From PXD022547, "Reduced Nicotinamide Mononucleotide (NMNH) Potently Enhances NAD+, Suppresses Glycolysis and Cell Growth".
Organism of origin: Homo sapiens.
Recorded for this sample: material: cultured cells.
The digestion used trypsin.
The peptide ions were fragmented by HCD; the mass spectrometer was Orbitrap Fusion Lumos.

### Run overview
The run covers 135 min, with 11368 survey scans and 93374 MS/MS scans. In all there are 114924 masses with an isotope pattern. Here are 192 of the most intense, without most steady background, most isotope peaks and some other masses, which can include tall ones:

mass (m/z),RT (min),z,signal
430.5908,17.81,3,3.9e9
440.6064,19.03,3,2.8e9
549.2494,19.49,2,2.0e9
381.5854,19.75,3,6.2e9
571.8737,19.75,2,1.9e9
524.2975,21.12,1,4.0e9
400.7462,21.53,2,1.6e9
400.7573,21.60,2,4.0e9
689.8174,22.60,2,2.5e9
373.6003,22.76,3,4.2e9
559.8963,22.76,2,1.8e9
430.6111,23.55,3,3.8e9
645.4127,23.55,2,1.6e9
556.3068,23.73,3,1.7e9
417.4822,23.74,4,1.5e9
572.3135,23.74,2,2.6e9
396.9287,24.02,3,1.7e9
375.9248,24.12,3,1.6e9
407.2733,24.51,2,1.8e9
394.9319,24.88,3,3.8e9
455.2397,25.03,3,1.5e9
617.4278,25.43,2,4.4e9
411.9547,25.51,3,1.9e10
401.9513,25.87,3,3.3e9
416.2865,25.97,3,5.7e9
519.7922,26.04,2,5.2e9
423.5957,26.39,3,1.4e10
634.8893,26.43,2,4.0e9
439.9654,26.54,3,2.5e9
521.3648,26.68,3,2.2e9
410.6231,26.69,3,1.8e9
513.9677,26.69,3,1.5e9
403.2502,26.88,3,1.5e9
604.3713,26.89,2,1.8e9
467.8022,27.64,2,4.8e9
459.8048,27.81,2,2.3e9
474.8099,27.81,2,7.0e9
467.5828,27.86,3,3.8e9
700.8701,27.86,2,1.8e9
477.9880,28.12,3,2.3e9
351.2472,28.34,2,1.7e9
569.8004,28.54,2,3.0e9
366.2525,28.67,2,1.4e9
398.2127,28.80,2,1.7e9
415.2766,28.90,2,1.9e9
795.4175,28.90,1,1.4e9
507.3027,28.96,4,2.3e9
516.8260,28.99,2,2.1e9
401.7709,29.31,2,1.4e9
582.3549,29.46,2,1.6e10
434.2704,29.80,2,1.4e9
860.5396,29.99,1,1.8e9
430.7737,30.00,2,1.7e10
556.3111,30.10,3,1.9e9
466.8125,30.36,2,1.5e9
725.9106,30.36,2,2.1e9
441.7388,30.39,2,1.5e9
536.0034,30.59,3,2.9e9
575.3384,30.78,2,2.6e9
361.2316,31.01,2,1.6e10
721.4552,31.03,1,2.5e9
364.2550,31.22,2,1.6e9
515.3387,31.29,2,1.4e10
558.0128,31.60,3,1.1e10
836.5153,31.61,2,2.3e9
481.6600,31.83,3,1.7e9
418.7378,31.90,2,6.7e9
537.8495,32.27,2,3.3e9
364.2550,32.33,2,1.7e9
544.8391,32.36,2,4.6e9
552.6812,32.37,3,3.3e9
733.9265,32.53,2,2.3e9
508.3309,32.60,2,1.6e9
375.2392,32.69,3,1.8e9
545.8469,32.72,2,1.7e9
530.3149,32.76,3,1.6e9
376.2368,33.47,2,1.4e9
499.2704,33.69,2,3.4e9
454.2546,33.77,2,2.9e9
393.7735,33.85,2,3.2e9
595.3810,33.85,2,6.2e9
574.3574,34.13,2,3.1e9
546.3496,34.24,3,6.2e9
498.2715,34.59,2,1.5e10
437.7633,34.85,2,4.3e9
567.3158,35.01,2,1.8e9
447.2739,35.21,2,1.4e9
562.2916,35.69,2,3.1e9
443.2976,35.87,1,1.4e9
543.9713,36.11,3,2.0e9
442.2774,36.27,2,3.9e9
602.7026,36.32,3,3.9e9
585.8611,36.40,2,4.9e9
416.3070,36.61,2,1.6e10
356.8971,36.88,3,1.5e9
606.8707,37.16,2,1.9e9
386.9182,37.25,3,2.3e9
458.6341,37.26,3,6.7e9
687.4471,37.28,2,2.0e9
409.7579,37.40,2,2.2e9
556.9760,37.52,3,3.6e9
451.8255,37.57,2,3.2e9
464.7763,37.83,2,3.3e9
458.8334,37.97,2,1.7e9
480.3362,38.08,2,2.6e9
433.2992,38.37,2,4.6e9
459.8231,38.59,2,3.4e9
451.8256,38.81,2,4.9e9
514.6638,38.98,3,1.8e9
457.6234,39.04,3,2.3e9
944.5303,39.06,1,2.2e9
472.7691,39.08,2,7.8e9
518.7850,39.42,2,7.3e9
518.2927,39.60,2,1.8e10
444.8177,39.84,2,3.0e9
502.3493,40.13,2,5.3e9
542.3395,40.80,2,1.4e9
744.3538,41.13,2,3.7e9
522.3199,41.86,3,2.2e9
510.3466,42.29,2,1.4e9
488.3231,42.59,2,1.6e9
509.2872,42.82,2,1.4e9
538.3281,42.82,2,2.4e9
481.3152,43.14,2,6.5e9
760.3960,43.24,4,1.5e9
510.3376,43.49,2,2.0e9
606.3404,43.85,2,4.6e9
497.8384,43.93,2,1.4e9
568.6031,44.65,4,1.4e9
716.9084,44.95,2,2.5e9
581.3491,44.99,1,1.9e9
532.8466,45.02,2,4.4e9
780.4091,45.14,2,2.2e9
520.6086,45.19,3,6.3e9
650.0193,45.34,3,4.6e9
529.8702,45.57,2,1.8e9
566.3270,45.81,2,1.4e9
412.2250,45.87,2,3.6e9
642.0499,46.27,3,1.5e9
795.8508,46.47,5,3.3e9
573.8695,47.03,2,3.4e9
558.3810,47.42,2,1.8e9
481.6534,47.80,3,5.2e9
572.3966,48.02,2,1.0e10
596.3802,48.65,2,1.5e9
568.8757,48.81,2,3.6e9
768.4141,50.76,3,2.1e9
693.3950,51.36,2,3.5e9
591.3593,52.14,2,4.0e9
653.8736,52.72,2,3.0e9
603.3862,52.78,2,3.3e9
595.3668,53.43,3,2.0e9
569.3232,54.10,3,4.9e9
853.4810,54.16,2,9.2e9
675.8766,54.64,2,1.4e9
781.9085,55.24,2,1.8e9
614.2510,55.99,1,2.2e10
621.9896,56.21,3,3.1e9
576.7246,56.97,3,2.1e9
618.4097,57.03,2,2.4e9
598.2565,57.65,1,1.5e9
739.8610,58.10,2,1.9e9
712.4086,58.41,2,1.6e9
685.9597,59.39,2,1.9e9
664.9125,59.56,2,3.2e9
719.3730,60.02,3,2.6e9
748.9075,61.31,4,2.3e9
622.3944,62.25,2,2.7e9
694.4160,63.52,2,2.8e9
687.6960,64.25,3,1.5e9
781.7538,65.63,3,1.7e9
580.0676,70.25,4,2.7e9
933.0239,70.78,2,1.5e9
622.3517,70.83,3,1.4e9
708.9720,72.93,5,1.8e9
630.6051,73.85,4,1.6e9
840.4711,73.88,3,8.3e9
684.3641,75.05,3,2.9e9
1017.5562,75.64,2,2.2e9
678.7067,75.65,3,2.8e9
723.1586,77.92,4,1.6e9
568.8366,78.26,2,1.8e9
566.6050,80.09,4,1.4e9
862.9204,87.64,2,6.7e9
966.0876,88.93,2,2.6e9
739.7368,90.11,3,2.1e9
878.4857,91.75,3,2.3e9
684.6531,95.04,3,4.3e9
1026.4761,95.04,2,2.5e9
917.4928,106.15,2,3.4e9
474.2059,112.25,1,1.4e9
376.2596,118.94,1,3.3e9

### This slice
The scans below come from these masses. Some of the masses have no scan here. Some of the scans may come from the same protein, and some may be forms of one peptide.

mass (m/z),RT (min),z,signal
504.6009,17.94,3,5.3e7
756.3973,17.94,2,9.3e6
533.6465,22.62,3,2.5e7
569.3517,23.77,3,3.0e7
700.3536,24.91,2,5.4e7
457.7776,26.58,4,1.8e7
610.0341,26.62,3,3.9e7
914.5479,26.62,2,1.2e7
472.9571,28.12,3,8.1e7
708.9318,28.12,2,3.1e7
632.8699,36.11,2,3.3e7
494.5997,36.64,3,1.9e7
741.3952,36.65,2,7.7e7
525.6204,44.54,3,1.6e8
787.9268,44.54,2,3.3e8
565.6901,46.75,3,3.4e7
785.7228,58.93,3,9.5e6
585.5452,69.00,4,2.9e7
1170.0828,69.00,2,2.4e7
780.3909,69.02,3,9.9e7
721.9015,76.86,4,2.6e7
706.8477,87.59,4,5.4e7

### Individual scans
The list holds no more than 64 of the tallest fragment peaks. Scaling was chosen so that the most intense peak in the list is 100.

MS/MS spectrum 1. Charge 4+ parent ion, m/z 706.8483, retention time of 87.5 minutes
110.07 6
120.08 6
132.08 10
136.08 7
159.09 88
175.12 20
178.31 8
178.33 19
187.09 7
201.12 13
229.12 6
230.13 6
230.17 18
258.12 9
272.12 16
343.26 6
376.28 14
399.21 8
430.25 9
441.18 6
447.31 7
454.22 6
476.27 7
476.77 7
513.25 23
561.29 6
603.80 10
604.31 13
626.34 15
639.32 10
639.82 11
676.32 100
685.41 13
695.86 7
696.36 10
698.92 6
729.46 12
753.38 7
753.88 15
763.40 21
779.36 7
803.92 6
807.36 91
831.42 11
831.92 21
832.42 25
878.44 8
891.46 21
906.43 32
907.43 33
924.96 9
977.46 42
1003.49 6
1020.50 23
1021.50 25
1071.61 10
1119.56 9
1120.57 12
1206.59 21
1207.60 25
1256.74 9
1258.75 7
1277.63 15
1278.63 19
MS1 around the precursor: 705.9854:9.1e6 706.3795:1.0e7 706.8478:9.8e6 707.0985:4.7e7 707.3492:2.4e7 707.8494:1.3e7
Candidate peptides:
- [TMT6plex]-AEMDMVAWGVDLASVEQHINSHR (prob. 0.99)
Source protein: Desmoplakin (DSP, P15924)
Ions assigned: 110.07 is imm(H), 159.09 is imm(W), 175.12 is y1, 201.12 is internal DL-CO, 229.12 is internal DL, 230.13 is internal AW-CO, 230.17 is intact tag, 258.12 is internal AW, 272.12 is internal GVD, 399.21 is y3, 430.25 is b2, 513.25 is y4, 561.29 is b3, 603.80 is y10(2+), 604.31 is y10(2+) isotope, 626.34 is y5, 639.32 is y11(2+), 639.82 is y11(2+) isotope, 676.32 is b4, 695.86 is y12(2+), 696.36 is y12(2+) isotope, 753.38 is y13(2+), 763.40 is y6, 779.36 is a5, 807.36 is b5, 831.42 is y15(2+), 831.92 is y15(2+) isotope, 832.42 is y15(2+) 2nd isotope, 878.44 is a6, 891.46 is y7, 906.43 is b6, 907.43 is b6 isotope, 977.46 is b7, 1020.50 is y8, 1021.50 is y8 isotope, 1119.56 is y9, 1120.57 is y9 isotope, 1206.59 is y10, 1207.60 is y10 isotope, 1277.63 is y11, 1278.63 is y11 isotope

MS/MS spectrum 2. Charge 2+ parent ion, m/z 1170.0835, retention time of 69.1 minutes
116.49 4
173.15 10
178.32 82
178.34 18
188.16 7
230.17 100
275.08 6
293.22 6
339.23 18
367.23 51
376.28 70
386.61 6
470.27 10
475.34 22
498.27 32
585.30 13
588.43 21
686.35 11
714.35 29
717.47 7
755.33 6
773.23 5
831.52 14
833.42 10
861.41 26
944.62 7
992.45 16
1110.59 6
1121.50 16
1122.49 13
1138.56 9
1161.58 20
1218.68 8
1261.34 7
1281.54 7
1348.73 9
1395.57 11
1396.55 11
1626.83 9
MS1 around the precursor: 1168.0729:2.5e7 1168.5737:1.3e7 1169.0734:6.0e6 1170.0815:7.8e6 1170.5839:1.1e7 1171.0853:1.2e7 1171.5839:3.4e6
Candidate peptides:
- [TMT6plex]-HMSEFMEC[Carbamidomethyl]NLNELVK[TMT6plex] (prob. 0.99)
Source protein: Proteasome subunit alpha type-1 (PSMA1, P25786)
Ions assigned: 230.17 is intact tag, 275.08 is internal C[Carbamidomethyl]N, 339.23 is a1, 367.23 is b1, 376.28 is y1, 470.27 is a2, 475.34 is y2, 498.27 is b2, 585.30 is b3, 588.43 is y3, 686.35 is a4, 714.35 is b4, 717.47 is y4, 831.52 is y5, 833.42 is a5, 861.41 is b5, 992.45 is b6, 1121.50 is b7, 1161.58 is precursor-NH3(2+), 1218.68 is y8, 1281.54 is b8, 1395.57 is b9

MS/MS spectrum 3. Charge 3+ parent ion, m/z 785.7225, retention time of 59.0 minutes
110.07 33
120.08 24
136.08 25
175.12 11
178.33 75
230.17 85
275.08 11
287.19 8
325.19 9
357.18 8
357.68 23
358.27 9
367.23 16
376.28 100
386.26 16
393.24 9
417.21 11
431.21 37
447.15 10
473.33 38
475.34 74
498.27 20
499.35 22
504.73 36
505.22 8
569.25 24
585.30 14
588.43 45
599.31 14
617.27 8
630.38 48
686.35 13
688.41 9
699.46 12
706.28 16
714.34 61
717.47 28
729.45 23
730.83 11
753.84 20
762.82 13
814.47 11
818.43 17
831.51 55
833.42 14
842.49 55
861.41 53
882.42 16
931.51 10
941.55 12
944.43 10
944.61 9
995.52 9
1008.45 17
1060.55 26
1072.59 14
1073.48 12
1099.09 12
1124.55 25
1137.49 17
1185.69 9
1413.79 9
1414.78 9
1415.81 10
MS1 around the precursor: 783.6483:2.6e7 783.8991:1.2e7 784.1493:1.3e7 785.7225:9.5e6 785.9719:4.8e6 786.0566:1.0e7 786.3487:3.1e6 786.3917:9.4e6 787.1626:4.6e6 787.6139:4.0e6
Compared with scan 2, the neutral mass is about 15.99 Da heavier. The peaks in common include scan 2's b3, b4, b5, y1, y2, y3, y4 and y5. Shifted by that mass: scan 2's b6 to 1008.45, b7 to 1137.49.
Candidate peptides:
- [TMT6plex]-HMSEFM[Oxidation]EC[Carbamidomethyl]NLNELVK[TMT6plex] (prob. 0.99)
Source protein: Proteasome subunit alpha type-1 (PSMA1, P25786)
Ions assigned: 110.07 is imm(H), 120.08 is imm(F), 230.17 is intact tag, 275.08 is internal C[Carbamidomethyl]N, 357.18 is internal LNE, 357.68 is b4(2+), 358.27 is y1-H2O, 367.23 is b1, 376.28 is y1, 431.21 is b5(2+), 475.34 is y2, 498.27 is b2, 504.73 is b6(2+), 569.25 is b7(2+), 585.30 is b3, 588.43 is y3, 686.35 is a4, 699.46 is y4-H2O, 706.28 is b9(2+), 714.34 is b4, 717.47 is y4, 762.82 is b10(2+), 831.51 is y5, 833.42 is a5, 861.41 is b5, 1008.45 is b6, 1137.49 is b7
Probable co-eluting peptide: [TMT6plex]-GVLMVGPPGTGK[TMT6plex] (2+), giving 386.26 is b2, 499.35 is b3, 630.38 is b4, 729.45 is b5, 842.49 is y7, 1185.69 is y10

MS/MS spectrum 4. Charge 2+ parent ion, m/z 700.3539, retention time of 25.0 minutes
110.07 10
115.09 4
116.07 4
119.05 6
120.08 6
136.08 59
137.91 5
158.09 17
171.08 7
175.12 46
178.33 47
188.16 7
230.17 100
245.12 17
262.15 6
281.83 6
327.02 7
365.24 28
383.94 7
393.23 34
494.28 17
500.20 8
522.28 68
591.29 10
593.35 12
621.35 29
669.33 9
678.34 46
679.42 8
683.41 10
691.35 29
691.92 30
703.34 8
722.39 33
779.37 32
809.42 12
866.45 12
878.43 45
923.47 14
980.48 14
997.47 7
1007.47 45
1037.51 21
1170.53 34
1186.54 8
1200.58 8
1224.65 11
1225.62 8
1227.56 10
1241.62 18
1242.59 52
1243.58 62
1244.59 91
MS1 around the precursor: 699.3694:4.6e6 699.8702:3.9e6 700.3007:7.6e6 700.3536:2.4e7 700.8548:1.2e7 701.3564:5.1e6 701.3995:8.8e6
Candidate peptides:
- [TMT6plex]-YEVTSGGGGTSR (prob. 0.99)
Source protein: Desmoplakin (DSP, P15924)
Ions assigned: 136.08 is imm(Y), 158.09 is y1-NH3, 175.12 is y1, 230.17 is intact tag, 245.12 is y2-NH3, 262.15 is y2, 365.24 is a1, 393.23 is b1, 494.28 is a2, 522.28 is b2, 591.29 is y7, 593.35 is a3, 621.35 is b3, 691.35 is precursor-H2O(2+), 722.39 is b4, 779.37 is y9, 809.42 is b5, 866.45 is b6, 878.43 is y10, 923.47 is b7, 980.48 is b8, 1007.47 is y11, 1037.51 is b9

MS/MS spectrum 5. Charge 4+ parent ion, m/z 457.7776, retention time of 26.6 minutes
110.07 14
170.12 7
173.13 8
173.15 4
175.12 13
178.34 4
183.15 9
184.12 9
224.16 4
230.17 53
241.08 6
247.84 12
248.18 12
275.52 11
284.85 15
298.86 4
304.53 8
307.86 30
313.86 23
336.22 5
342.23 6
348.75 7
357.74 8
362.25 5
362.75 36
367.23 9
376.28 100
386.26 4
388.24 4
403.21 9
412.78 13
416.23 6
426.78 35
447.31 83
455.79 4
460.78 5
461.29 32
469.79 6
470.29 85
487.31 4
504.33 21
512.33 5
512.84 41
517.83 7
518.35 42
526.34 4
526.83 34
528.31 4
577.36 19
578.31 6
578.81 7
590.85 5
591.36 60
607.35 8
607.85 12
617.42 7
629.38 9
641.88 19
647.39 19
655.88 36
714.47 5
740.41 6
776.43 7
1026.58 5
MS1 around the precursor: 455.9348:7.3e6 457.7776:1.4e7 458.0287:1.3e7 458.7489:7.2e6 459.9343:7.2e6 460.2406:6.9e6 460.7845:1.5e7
Candidate peptides:
- [TMT6plex]-HK[TMT6plex]QSLEEAAK[TMT6plex] (prob. 0.99)
Source protein: Desmoplakin (DSP, P15924)
Ions assigned: 110.07 is imm(H), 184.12 is b1(2+), 224.16 is y2(2+), 230.17 is intact tag, 284.85 is b3(3+), 313.86 is b4(3+), 362.75 is b2(2+), 367.23 is b1, 376.28 is y1, 426.78 is b3(2+), 447.31 is y2, 461.29 is b4-H2O(2+), 470.29 is b4(2+), 517.83 is b5-H2O(2+), 518.35 is y3, 526.83 is b5(2+), 591.36 is b6(2+), 629.38 is y4-H2O, 647.39 is y4, 655.88 is b7(2+), 776.43 is y5

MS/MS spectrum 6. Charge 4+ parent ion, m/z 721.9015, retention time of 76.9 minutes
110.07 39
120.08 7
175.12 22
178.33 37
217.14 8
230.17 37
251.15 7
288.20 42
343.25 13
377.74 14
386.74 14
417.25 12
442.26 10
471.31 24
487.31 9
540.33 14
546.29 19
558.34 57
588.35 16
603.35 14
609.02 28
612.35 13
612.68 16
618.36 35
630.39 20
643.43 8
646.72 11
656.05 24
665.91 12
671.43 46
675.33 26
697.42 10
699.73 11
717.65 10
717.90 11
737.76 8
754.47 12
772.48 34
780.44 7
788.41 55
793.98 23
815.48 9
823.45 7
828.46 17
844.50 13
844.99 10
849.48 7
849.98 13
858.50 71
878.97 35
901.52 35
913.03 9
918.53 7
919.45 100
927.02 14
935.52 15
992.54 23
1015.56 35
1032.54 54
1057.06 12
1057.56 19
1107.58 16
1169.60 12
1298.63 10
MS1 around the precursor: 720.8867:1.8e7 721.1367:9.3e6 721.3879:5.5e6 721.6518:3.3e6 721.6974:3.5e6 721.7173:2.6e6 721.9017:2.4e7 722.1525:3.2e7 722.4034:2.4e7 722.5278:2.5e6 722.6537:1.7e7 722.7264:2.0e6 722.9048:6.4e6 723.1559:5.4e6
Candidate peptides:
- [TMT6plex]-LQSLTENLTK[TMT6plex]EHLMLEEELR (prob. 0.99)
Source protein: Desmoplakin (DSP, P15924)
Ions assigned: 110.07 is imm(H), 175.12 is y1, 230.17 is intact tag, 251.15 is internal HL, 288.20 is y2, 343.25 is b1, 417.25 is y3, 471.31 is b2, 487.31 is internal K[TMT6plex]E, 540.33 is b3-H2O, 546.29 is y4, 558.34 is b3, 588.35 is internal TK[TMT6plex]E, 618.36 is b12(3+), 643.43 is a4, 656.05 is b13(3+), 671.43 is b4, 675.33 is y5, 699.73 is b14(3+), 717.65 is precursor-NH3(4+), 717.90 is precursor-NH3(4+) isotope, 754.47 is b5-H2O, 772.48 is b5, 780.44 is b16(3+), 788.41 is y6, 793.98 is b10(2+), 823.45 is b17(3+), 828.46 is y11(2+), 849.98 is b11-NH3(2+), 858.50 is b11(2+), 878.97 is y12(2+), 901.52 is b6, 919.45 is y7, 927.02 is b12(2+), 935.52 is y13(2+), 992.54 is y14(2+), 1015.56 is b7, 1032.54 is y8, 1057.06 is y15(2+), 1057.56 is y15(2+) isotope, 1107.58 is y16(2+), 1169.60 is y9, 1298.63 is y10

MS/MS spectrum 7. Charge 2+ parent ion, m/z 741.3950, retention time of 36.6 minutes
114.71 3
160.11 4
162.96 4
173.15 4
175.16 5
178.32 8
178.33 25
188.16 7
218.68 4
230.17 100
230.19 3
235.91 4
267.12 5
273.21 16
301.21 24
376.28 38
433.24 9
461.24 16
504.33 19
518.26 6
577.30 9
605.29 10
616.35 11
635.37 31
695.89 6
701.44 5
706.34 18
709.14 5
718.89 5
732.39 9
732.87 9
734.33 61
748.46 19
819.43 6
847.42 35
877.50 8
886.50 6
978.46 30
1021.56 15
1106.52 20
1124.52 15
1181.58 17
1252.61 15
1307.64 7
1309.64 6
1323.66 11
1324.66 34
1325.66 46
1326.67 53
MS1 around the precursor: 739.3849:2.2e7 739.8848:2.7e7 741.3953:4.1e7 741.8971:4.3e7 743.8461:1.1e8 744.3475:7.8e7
Candidate peptides:
- [TMT6plex]-AC[Carbamidomethyl]GSEIMQK[TMT6plex] (prob. 0.99)
Source protein: Desmoplakin (DSP, P15924)
Ions assigned: 230.17 is intact tag, 273.21 is a1, 301.21 is b1, 376.28 is y1, 433.24 is a2, 461.24 is b2, 504.33 is y2, 518.26 is b3, 577.30 is a4, 605.29 is b4, 635.37 is y3, 706.34 is a5, 732.39 is precursor-H2O(2+), 734.33 is b5, 748.46 is y4, 819.43 is a6, 847.42 is b6, 877.50 is y5, 978.46 is b7, 1021.56 is y7, 1106.52 is b8, 1181.58 is y8

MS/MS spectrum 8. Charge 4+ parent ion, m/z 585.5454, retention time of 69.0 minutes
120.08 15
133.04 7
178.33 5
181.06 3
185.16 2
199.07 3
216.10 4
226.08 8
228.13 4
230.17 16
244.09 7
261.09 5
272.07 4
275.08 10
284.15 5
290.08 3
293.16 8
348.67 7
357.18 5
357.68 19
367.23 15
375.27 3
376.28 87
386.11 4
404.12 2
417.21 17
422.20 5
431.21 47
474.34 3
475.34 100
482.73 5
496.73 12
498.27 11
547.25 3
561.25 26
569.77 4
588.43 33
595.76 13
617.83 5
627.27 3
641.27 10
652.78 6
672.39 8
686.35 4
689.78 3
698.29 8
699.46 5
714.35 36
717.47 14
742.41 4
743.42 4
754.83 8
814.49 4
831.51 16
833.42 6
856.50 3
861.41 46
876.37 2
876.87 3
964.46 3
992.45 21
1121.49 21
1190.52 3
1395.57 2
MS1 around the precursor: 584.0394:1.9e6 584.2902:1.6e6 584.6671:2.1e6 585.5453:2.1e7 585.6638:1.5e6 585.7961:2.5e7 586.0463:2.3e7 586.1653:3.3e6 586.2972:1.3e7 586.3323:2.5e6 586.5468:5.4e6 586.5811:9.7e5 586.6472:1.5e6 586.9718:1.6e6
Same neutral mass as scan 2, at another charge and at about the same time. Shared peaks include that scan's b6, b7, b9, y1, y2, y3, y4 and y5.
Candidate peptides:
- [TMT6plex]-HMSEFMEC[Carbamidomethyl]NLNELVK[TMT6plex] (prob. 0.99)
Source protein: Proteasome subunit alpha type-1 (PSMA1, P25786)
Ions assigned: 120.08 is imm(F), 133.04 is imm(C(cam)), 216.10 is internal NE-CO, 226.08 is internal NE-H2O, 228.13 is internal NL, 230.17 is intact tag, 244.09 is internal NE, 261.09 is internal ME, 272.07 is internal EC[Carbamidomethyl]-H2O, 275.08 is internal C[Carbamidomethyl]N, 284.15 is b3-H2O(2+), 290.08 is internal EC[Carbamidomethyl], 293.16 is b3(2+), 348.67 is b4-H2O(2+), 357.18 is internal LNE, 357.68 is b4(2+), 367.23 is b1, 376.28 is y1, 386.11 is internal EC[Carbamidomethyl]N-H2O, 404.12 is internal EC[Carbamidomethyl]N, 422.20 is b5-H2O(2+), 431.21 is b5(2+), 475.34 is y2, 496.73 is b6(2+), 498.27 is b2, 561.25 is b7(2+), 588.43 is y3, 641.27 is b8(2+), 686.35 is a4, 689.78 is b9-NH3(2+), 698.29 is b9(2+), 699.46 is y4-H2O, 714.35 is b4, 717.47 is y4, 754.83 is b10(2+), 814.49 is y5-NH3, 831.51 is y5, 833.42 is a5, 861.41 is b5, 876.37 is b12(2+), 876.87 is b12(2+) isotope, 964.46 is a6, 992.45 is b6, 1121.49 is b7, 1395.57 is b9

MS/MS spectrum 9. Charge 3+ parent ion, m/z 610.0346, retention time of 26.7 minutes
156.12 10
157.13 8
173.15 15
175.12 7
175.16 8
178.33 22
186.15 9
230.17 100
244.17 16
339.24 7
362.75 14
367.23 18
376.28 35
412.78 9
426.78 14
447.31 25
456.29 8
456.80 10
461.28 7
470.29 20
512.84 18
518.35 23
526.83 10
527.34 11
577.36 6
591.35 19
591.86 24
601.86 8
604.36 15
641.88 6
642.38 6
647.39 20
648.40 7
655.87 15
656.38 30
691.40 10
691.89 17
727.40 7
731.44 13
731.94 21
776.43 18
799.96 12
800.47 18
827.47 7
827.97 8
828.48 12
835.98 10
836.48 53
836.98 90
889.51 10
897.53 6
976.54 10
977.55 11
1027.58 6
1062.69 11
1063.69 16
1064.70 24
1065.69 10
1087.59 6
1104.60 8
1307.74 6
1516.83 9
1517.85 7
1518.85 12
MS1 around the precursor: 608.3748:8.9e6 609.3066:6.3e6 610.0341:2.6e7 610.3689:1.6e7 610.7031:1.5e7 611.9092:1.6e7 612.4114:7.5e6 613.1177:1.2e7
The same neutral mass as scan 5, in a different charge state and at about the same time. Recurring here: that scan's b5(2+), b6(2+), b7(2+), y1, y2, y3, y4 and y5.
Candidate peptides:
- [TMT6plex]-HK[TMT6plex]QSLEEAAK[TMT6plex] (prob. 0.99)
Source protein: Desmoplakin (DSP, P15924)
Ions assigned: 230.17 is intact tag, 339.24 is a1, 362.75 is b2(2+), 367.23 is b1, 376.28 is y1, 426.78 is b3(2+), 447.31 is y2, 461.28 is b4-H2O(2+), 470.29 is b4(2+), 518.35 is y3, 526.83 is b5(2+), 527.34 is b5(2+) isotope, 591.35 is b6(2+), 591.86 is b6(2+) isotope, 647.39 is y4, 655.87 is b7(2+), 691.40 is b8(2+), 731.44 is y9(2+), 731.94 is y9(2+) isotope, 776.43 is y5, 889.51 is y6, 976.54 is y7, 977.55 is y7 isotope, 1104.60 is y8

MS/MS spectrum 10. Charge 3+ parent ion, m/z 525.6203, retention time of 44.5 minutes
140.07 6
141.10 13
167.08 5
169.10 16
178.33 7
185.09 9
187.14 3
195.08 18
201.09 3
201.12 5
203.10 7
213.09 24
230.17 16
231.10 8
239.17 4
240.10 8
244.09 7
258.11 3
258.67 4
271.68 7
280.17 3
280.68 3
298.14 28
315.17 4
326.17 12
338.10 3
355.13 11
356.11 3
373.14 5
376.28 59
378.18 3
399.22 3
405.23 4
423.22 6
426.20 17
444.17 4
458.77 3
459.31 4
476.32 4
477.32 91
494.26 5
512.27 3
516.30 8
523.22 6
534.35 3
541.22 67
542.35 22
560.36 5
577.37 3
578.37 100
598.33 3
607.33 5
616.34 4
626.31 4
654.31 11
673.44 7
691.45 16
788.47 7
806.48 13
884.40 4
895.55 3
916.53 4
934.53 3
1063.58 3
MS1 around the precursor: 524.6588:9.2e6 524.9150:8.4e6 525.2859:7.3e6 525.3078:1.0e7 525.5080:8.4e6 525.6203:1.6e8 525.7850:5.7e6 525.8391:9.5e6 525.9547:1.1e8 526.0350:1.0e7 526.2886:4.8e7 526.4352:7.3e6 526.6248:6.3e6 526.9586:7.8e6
Candidate peptides:
- ETLPAEQDLTTK[TMT6plex] (prob. 0.99)
Source protein: Proteasome subunit alpha type-1 (PSMA1, P25786)
Ions assigned: 141.10 is internal PA-CO, 169.10 is internal PA, 201.09 is internal AE, 203.10 is a2, 213.09 is b2-H2O, 230.17 is intact tag, 231.10 is b2, 239.17 is y2(2+), 240.10 is internal EQ-H2O, 244.09 is internal QD, 258.11 is internal EQ, 280.68 is y3-H2O(2+), 298.14 is internal PAE, 326.17 is b3-H2O, 355.13 is internal EQD-H2O, 373.14 is internal EQD, 376.28 is y1, 423.22 is b4-H2O, 426.20 is internal PAEQ, 444.17 is internal AEQD, 458.77 is y6-H2O(2+), 459.31 is y2-H2O, 477.32 is y2, 494.26 is b5-H2O, 512.27 is b5, 541.22 is internal PAEQD, 560.36 is y3-H2O, 578.37 is y3, 607.33 is y9-H2O(2+), 616.34 is y9(2+), 654.31 is internal PAEQDL, 673.44 is y4-H2O, 691.45 is y4, 788.47 is y5-H2O, 806.48 is y5, 884.40 is b8, 916.53 is y6-H2O, 934.53 is y6, 1063.58 is y7

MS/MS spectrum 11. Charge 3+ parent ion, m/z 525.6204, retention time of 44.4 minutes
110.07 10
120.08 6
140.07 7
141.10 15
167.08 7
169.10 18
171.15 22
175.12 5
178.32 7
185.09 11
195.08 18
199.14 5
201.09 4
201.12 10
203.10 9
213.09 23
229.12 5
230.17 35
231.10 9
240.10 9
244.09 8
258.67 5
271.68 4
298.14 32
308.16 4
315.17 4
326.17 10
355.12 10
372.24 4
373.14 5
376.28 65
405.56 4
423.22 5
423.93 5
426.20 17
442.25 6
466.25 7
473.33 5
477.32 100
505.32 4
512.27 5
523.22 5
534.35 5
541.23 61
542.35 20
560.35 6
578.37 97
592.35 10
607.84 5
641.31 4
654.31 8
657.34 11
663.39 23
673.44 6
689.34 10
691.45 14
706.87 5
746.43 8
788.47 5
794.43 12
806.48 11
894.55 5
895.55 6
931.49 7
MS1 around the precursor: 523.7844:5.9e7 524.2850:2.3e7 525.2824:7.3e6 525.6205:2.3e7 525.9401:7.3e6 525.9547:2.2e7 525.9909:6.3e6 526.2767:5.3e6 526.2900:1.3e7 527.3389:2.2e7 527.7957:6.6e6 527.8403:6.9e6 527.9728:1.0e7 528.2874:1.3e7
Same precursor as scan 10 and at about the same time. The peaks in common include that scan's b2, b5, y1, y2, y3, y4 and y5.
Candidate peptides:
- ETLPAEQDLTTK[TMT6plex] (prob. 0.99)
Source protein: Proteasome subunit alpha type-1 (PSMA1, P25786)
Ions assigned: 141.10 is internal PA-CO, 169.10 is internal PA, 201.09 is internal AE, 201.12 is internal DL-CO, 203.10 is a2, 213.09 is b2-H2O, 229.12 is internal DL, 230.17 is intact tag, 231.10 is b2, 244.09 is internal QD, 298.14 is internal PAE, 326.17 is b3-H2O, 355.12 is internal EQD-H2O, 373.14 is internal EQD, 376.28 is y1, 423.22 is b4-H2O, 426.20 is internal PAEQ, 477.32 is y2, 512.27 is b5, 541.23 is internal PAEQD, 578.37 is y3, 641.31 is b6, 654.31 is internal PAEQDL, 673.44 is y4-H2O, 691.45 is y4, 788.47 is y5-H2O, 806.48 is y5

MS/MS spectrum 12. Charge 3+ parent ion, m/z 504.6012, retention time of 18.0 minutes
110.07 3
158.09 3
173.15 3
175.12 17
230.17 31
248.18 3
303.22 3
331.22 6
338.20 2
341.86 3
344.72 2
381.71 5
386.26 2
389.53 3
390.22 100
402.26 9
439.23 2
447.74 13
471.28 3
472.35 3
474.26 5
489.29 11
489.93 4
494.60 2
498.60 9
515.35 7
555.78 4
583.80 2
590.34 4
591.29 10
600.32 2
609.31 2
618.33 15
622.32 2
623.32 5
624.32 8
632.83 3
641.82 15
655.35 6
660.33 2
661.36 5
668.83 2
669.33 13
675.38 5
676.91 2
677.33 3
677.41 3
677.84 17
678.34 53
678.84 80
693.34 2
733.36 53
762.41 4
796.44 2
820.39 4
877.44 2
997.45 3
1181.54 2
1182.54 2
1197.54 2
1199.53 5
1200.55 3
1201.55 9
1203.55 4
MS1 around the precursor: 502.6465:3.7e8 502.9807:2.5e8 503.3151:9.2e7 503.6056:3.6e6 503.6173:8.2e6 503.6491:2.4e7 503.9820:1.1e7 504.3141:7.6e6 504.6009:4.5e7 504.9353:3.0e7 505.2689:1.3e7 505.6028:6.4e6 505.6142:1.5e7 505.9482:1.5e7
Candidate peptides:
- [TMT6plex]-TASEDSC[Carbamidomethyl]K[TMT6plex]R (prob. 0.99)
Source protein: Desmoplakin (DSP, P15924)
Ions assigned: 158.09 is y1-NH3, 175.12 is y1, 230.17 is intact tag, 303.22 is a1, 331.22 is b1, 338.20 is y3-NH3(2+), 381.71 is y4-NH3(2+), 390.22 is y4(2+), 402.26 is b2, 439.23 is y5-NH3(2+), 447.74 is y5(2+), 471.28 is b3-H2O, 489.29 is b3, 498.60 is precursor-H2O(3+), 515.35 is y2-NH3, 555.78 is y7(2+), 590.34 is a4, 591.29 is y8(2+), 600.32 is b4-H2O, 618.33 is b4, 675.38 is y3-NH3, 733.36 is b5, 762.41 is y4-NH3, 820.39 is b6, 877.44 is y5-NH3

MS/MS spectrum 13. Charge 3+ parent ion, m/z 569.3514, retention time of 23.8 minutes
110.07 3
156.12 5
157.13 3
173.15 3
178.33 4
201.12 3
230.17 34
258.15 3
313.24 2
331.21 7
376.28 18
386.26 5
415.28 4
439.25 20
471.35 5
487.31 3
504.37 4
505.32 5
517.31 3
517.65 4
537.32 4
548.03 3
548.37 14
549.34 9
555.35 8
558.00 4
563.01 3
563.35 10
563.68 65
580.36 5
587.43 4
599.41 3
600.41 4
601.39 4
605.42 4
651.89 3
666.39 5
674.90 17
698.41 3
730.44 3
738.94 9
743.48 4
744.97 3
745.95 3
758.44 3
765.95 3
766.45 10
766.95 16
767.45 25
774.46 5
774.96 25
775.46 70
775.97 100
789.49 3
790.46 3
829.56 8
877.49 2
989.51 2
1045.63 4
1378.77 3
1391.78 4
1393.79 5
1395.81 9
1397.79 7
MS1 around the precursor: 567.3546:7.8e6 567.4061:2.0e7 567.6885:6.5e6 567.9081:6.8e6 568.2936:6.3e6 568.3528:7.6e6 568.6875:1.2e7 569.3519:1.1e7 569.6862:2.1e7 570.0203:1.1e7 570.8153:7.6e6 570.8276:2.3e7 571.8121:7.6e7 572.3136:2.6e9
Candidate peptides:
- [TMT6plex]-K[TMT6plex]IESEREK[TMT6plex] (prob. 0.99)
Source protein: Desmoplakin (DSP, P15924)
Ions assigned: 230.17 is intact tag, 331.21 is y3(2+), 376.28 is y1, 415.28 is b3(2+), 439.25 is y5(2+), 487.31 is y2-H2O, 505.32 is y2, 563.35 is precursor-H2O(3+), 563.68 is precursor-NH3(3+), 587.43 is b1, 790.46 is y4, 829.56 is b3, 877.49 is y5, 989.51 is y6-NH3, 1045.63 is b5

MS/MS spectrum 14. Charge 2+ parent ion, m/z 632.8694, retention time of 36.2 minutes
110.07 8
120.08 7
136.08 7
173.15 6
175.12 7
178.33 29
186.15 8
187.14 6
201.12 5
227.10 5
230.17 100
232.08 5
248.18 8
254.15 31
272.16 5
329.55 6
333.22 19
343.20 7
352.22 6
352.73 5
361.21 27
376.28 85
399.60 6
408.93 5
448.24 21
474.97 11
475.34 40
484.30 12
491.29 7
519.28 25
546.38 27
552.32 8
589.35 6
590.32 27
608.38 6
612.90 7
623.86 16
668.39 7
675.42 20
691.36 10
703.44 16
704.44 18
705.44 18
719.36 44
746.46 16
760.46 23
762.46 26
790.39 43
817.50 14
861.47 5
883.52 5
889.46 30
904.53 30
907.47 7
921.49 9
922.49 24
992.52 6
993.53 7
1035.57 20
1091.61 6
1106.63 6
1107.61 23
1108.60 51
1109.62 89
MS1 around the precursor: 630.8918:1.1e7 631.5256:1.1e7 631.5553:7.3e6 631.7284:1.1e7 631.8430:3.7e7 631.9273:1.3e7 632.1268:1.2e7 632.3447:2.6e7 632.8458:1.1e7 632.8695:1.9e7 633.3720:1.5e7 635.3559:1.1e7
Candidate peptides:
- [TMT6plex]-MSAAEAVK[TMT6plex] (prob. 0.99)
Source protein: Desmoplakin (DSP, P15924)
Ions assigned: 230.17 is intact tag, 333.22 is a1, 361.21 is b1, 376.28 is y1, 448.24 is b2, 475.34 is y2, 491.29 is a3, 519.28 is b3, 546.38 is y3, 590.32 is b4, 623.86 is precursor-H2O(2+), 675.42 is y4, 719.36 is b5, 746.46 is y5, 790.39 is b6, 817.50 is y6, 861.47 is a7, 889.46 is b7, 904.53 is y7

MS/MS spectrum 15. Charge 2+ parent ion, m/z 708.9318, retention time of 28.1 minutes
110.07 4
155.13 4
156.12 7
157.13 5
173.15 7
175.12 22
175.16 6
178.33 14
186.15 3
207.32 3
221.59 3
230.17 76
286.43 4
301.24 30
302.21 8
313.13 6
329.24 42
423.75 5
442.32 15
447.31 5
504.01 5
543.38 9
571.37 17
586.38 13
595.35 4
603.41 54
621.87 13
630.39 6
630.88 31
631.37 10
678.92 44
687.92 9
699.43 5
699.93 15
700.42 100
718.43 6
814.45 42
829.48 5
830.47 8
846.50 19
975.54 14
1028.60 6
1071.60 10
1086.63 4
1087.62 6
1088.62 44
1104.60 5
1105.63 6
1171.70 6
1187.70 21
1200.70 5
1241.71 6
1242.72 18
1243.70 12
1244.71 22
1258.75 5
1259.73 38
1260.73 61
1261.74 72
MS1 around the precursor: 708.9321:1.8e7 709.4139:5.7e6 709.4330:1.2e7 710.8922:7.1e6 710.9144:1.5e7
Candidate peptides:
- [TMT6plex]-VLEQDK[TMT6plex]AR (prob. 0.99)
Source protein: Desmoplakin (DSP, P15924)
Ions assigned: 175.12 is y1, 230.17 is intact tag, 301.24 is a1, 329.24 is b1, 423.75 is y5(2+), 442.32 is b2, 571.37 is b3, 586.38 is y3-NH3, 603.41 is y3, 699.43 is b4, 699.93 is precursor-H2O(2+), 700.42 is precursor-NH3(2+), 718.43 is y4, 814.45 is b5, 829.48 is y5-NH3, 846.50 is y5, 975.54 is y6, 1071.60 is y7-NH3, 1088.62 is y7, 1171.70 is b6

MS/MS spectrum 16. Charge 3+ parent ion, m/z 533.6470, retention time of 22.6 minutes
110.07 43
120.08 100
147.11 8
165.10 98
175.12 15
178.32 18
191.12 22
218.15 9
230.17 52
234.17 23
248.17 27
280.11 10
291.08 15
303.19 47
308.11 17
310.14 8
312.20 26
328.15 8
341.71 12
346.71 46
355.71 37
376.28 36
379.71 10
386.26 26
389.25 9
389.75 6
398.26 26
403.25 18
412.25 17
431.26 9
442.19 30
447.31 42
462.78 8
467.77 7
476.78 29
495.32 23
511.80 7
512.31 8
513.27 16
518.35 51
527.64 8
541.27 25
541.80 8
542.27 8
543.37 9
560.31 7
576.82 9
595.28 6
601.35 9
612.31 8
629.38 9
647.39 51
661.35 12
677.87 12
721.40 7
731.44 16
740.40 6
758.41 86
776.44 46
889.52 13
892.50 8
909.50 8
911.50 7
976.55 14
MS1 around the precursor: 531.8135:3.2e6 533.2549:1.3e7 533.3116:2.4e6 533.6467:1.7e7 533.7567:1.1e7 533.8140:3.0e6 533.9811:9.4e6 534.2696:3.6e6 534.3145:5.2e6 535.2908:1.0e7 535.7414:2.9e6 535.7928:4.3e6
Compared with scan 5, the neutral mass is about 229.16 Da lighter. Recurring here: that scan's y1, y2, y3, y4 and y5. Shifted by that mass, divided by the ion's charge: scan 5's b2(2+) to 248.17, b3(2+) to 312.20, b4(2+) to 355.71, b5(2+) to 412.25, b6(2+) to 476.78.
Candidate peptides:
- HK[TMT6plex]QSLEEAAK[TMT6plex] (prob. 0.99)
Source protein: Desmoplakin (DSP, P15924)
Ions assigned: 110.07 is imm(H), 230.17 is intact tag, 248.17 is b2(2+), 303.19 is b3-H2O(2+), 312.20 is b3(2+), 346.71 is b4-H2O(2+), 355.71 is b4(2+), 376.28 is y1, 403.25 is b5-H2O(2+), 412.25 is b5(2+), 447.31 is y2, 467.77 is b6-H2O(2+), 476.78 is b6(2+), 495.32 is b2, 518.35 is y3, 527.64 is precursor-H2O(3+), 576.82 is b8(2+), 629.38 is y4-H2O, 647.39 is y4, 731.44 is y9(2+), 776.44 is y5, 889.52 is y6, 976.55 is y7

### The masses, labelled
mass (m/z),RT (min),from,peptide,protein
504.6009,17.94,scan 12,[TMT6plex]-TASEDSC[Carbamidomethyl]K[TMT6plex]R,DSP
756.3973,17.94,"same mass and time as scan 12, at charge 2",[TMT6plex]-TASEDSC[Carbamidomethyl]K[TMT6plex]R,DSP
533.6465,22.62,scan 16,HK[TMT6plex]QSLEEAAK[TMT6plex],DSP
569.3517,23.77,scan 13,[TMT6plex]-K[TMT6plex]IESEREK[TMT6plex],DSP
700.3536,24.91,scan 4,[TMT6plex]-YEVTSGGGGTSR,DSP
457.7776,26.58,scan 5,[TMT6plex]-HK[TMT6plex]QSLEEAAK[TMT6plex],DSP
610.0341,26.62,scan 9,[TMT6plex]-HK[TMT6plex]QSLEEAAK[TMT6plex],DSP
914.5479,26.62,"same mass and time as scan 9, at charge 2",[TMT6plex]-HK[TMT6plex]QSLEEAAK[TMT6plex],DSP
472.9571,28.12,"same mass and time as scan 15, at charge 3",[TMT6plex]-VLEQDK[TMT6plex]AR,DSP
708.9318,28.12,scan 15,[TMT6plex]-VLEQDK[TMT6plex]AR,DSP
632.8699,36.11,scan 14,[TMT6plex]-MSAAEAVK[TMT6plex],DSP
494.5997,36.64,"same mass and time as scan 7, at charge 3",[TMT6plex]-AC[Carbamidomethyl]GSEIMQK[TMT6plex],DSP
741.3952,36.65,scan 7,[TMT6plex]-AC[Carbamidomethyl]GSEIMQK[TMT6plex],DSP
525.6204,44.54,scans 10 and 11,ETLPAEQDLTTK[TMT6plex],PSMA1
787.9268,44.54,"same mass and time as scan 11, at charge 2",ETLPAEQDLTTK[TMT6plex],PSMA1
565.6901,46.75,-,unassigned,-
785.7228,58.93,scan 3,[TMT6plex]-HMSEFM[Oxidation]EC[Carbamidomethyl]NLNELVK[TMT6plex],PSMA1
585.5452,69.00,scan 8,[TMT6plex]-HMSEFMEC[Carbamidomethyl]NLNELVK[TMT6plex],PSMA1
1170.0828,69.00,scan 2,[TMT6plex]-HMSEFMEC[Carbamidomethyl]NLNELVK[TMT6plex],PSMA1
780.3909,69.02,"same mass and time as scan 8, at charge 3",[TMT6plex]-HMSEFMEC[Carbamidomethyl]NLNELVK[TMT6plex],PSMA1
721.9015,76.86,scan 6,[TMT6plex]-LQSLTENLTK[TMT6plex]EHLMLEEELR,DSP
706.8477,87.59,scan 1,[TMT6plex]-AEMDMVAWGVDLASVEQHINSHR,DSP

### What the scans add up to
- Scans 1, 4, 5, 6, 7, 9, 12, 13, 14, 15 and 16: 9 peptides of Desmoplakin (DSP, P15924). These scans cover residues 28-39, 200-222, 1279-1287, 1309-1318, 1583-1591, 1706-1725, 1821-1828, 1880-1887 and 2707-2714 of its 2871 residues.
- Scans 2, 3, 8, 10 and 11: 2 peptides of Proteasome subunit alpha type-1 (PSMA1, P25786). These scans cover residues 175-189 and 197-208 of its 263 residues.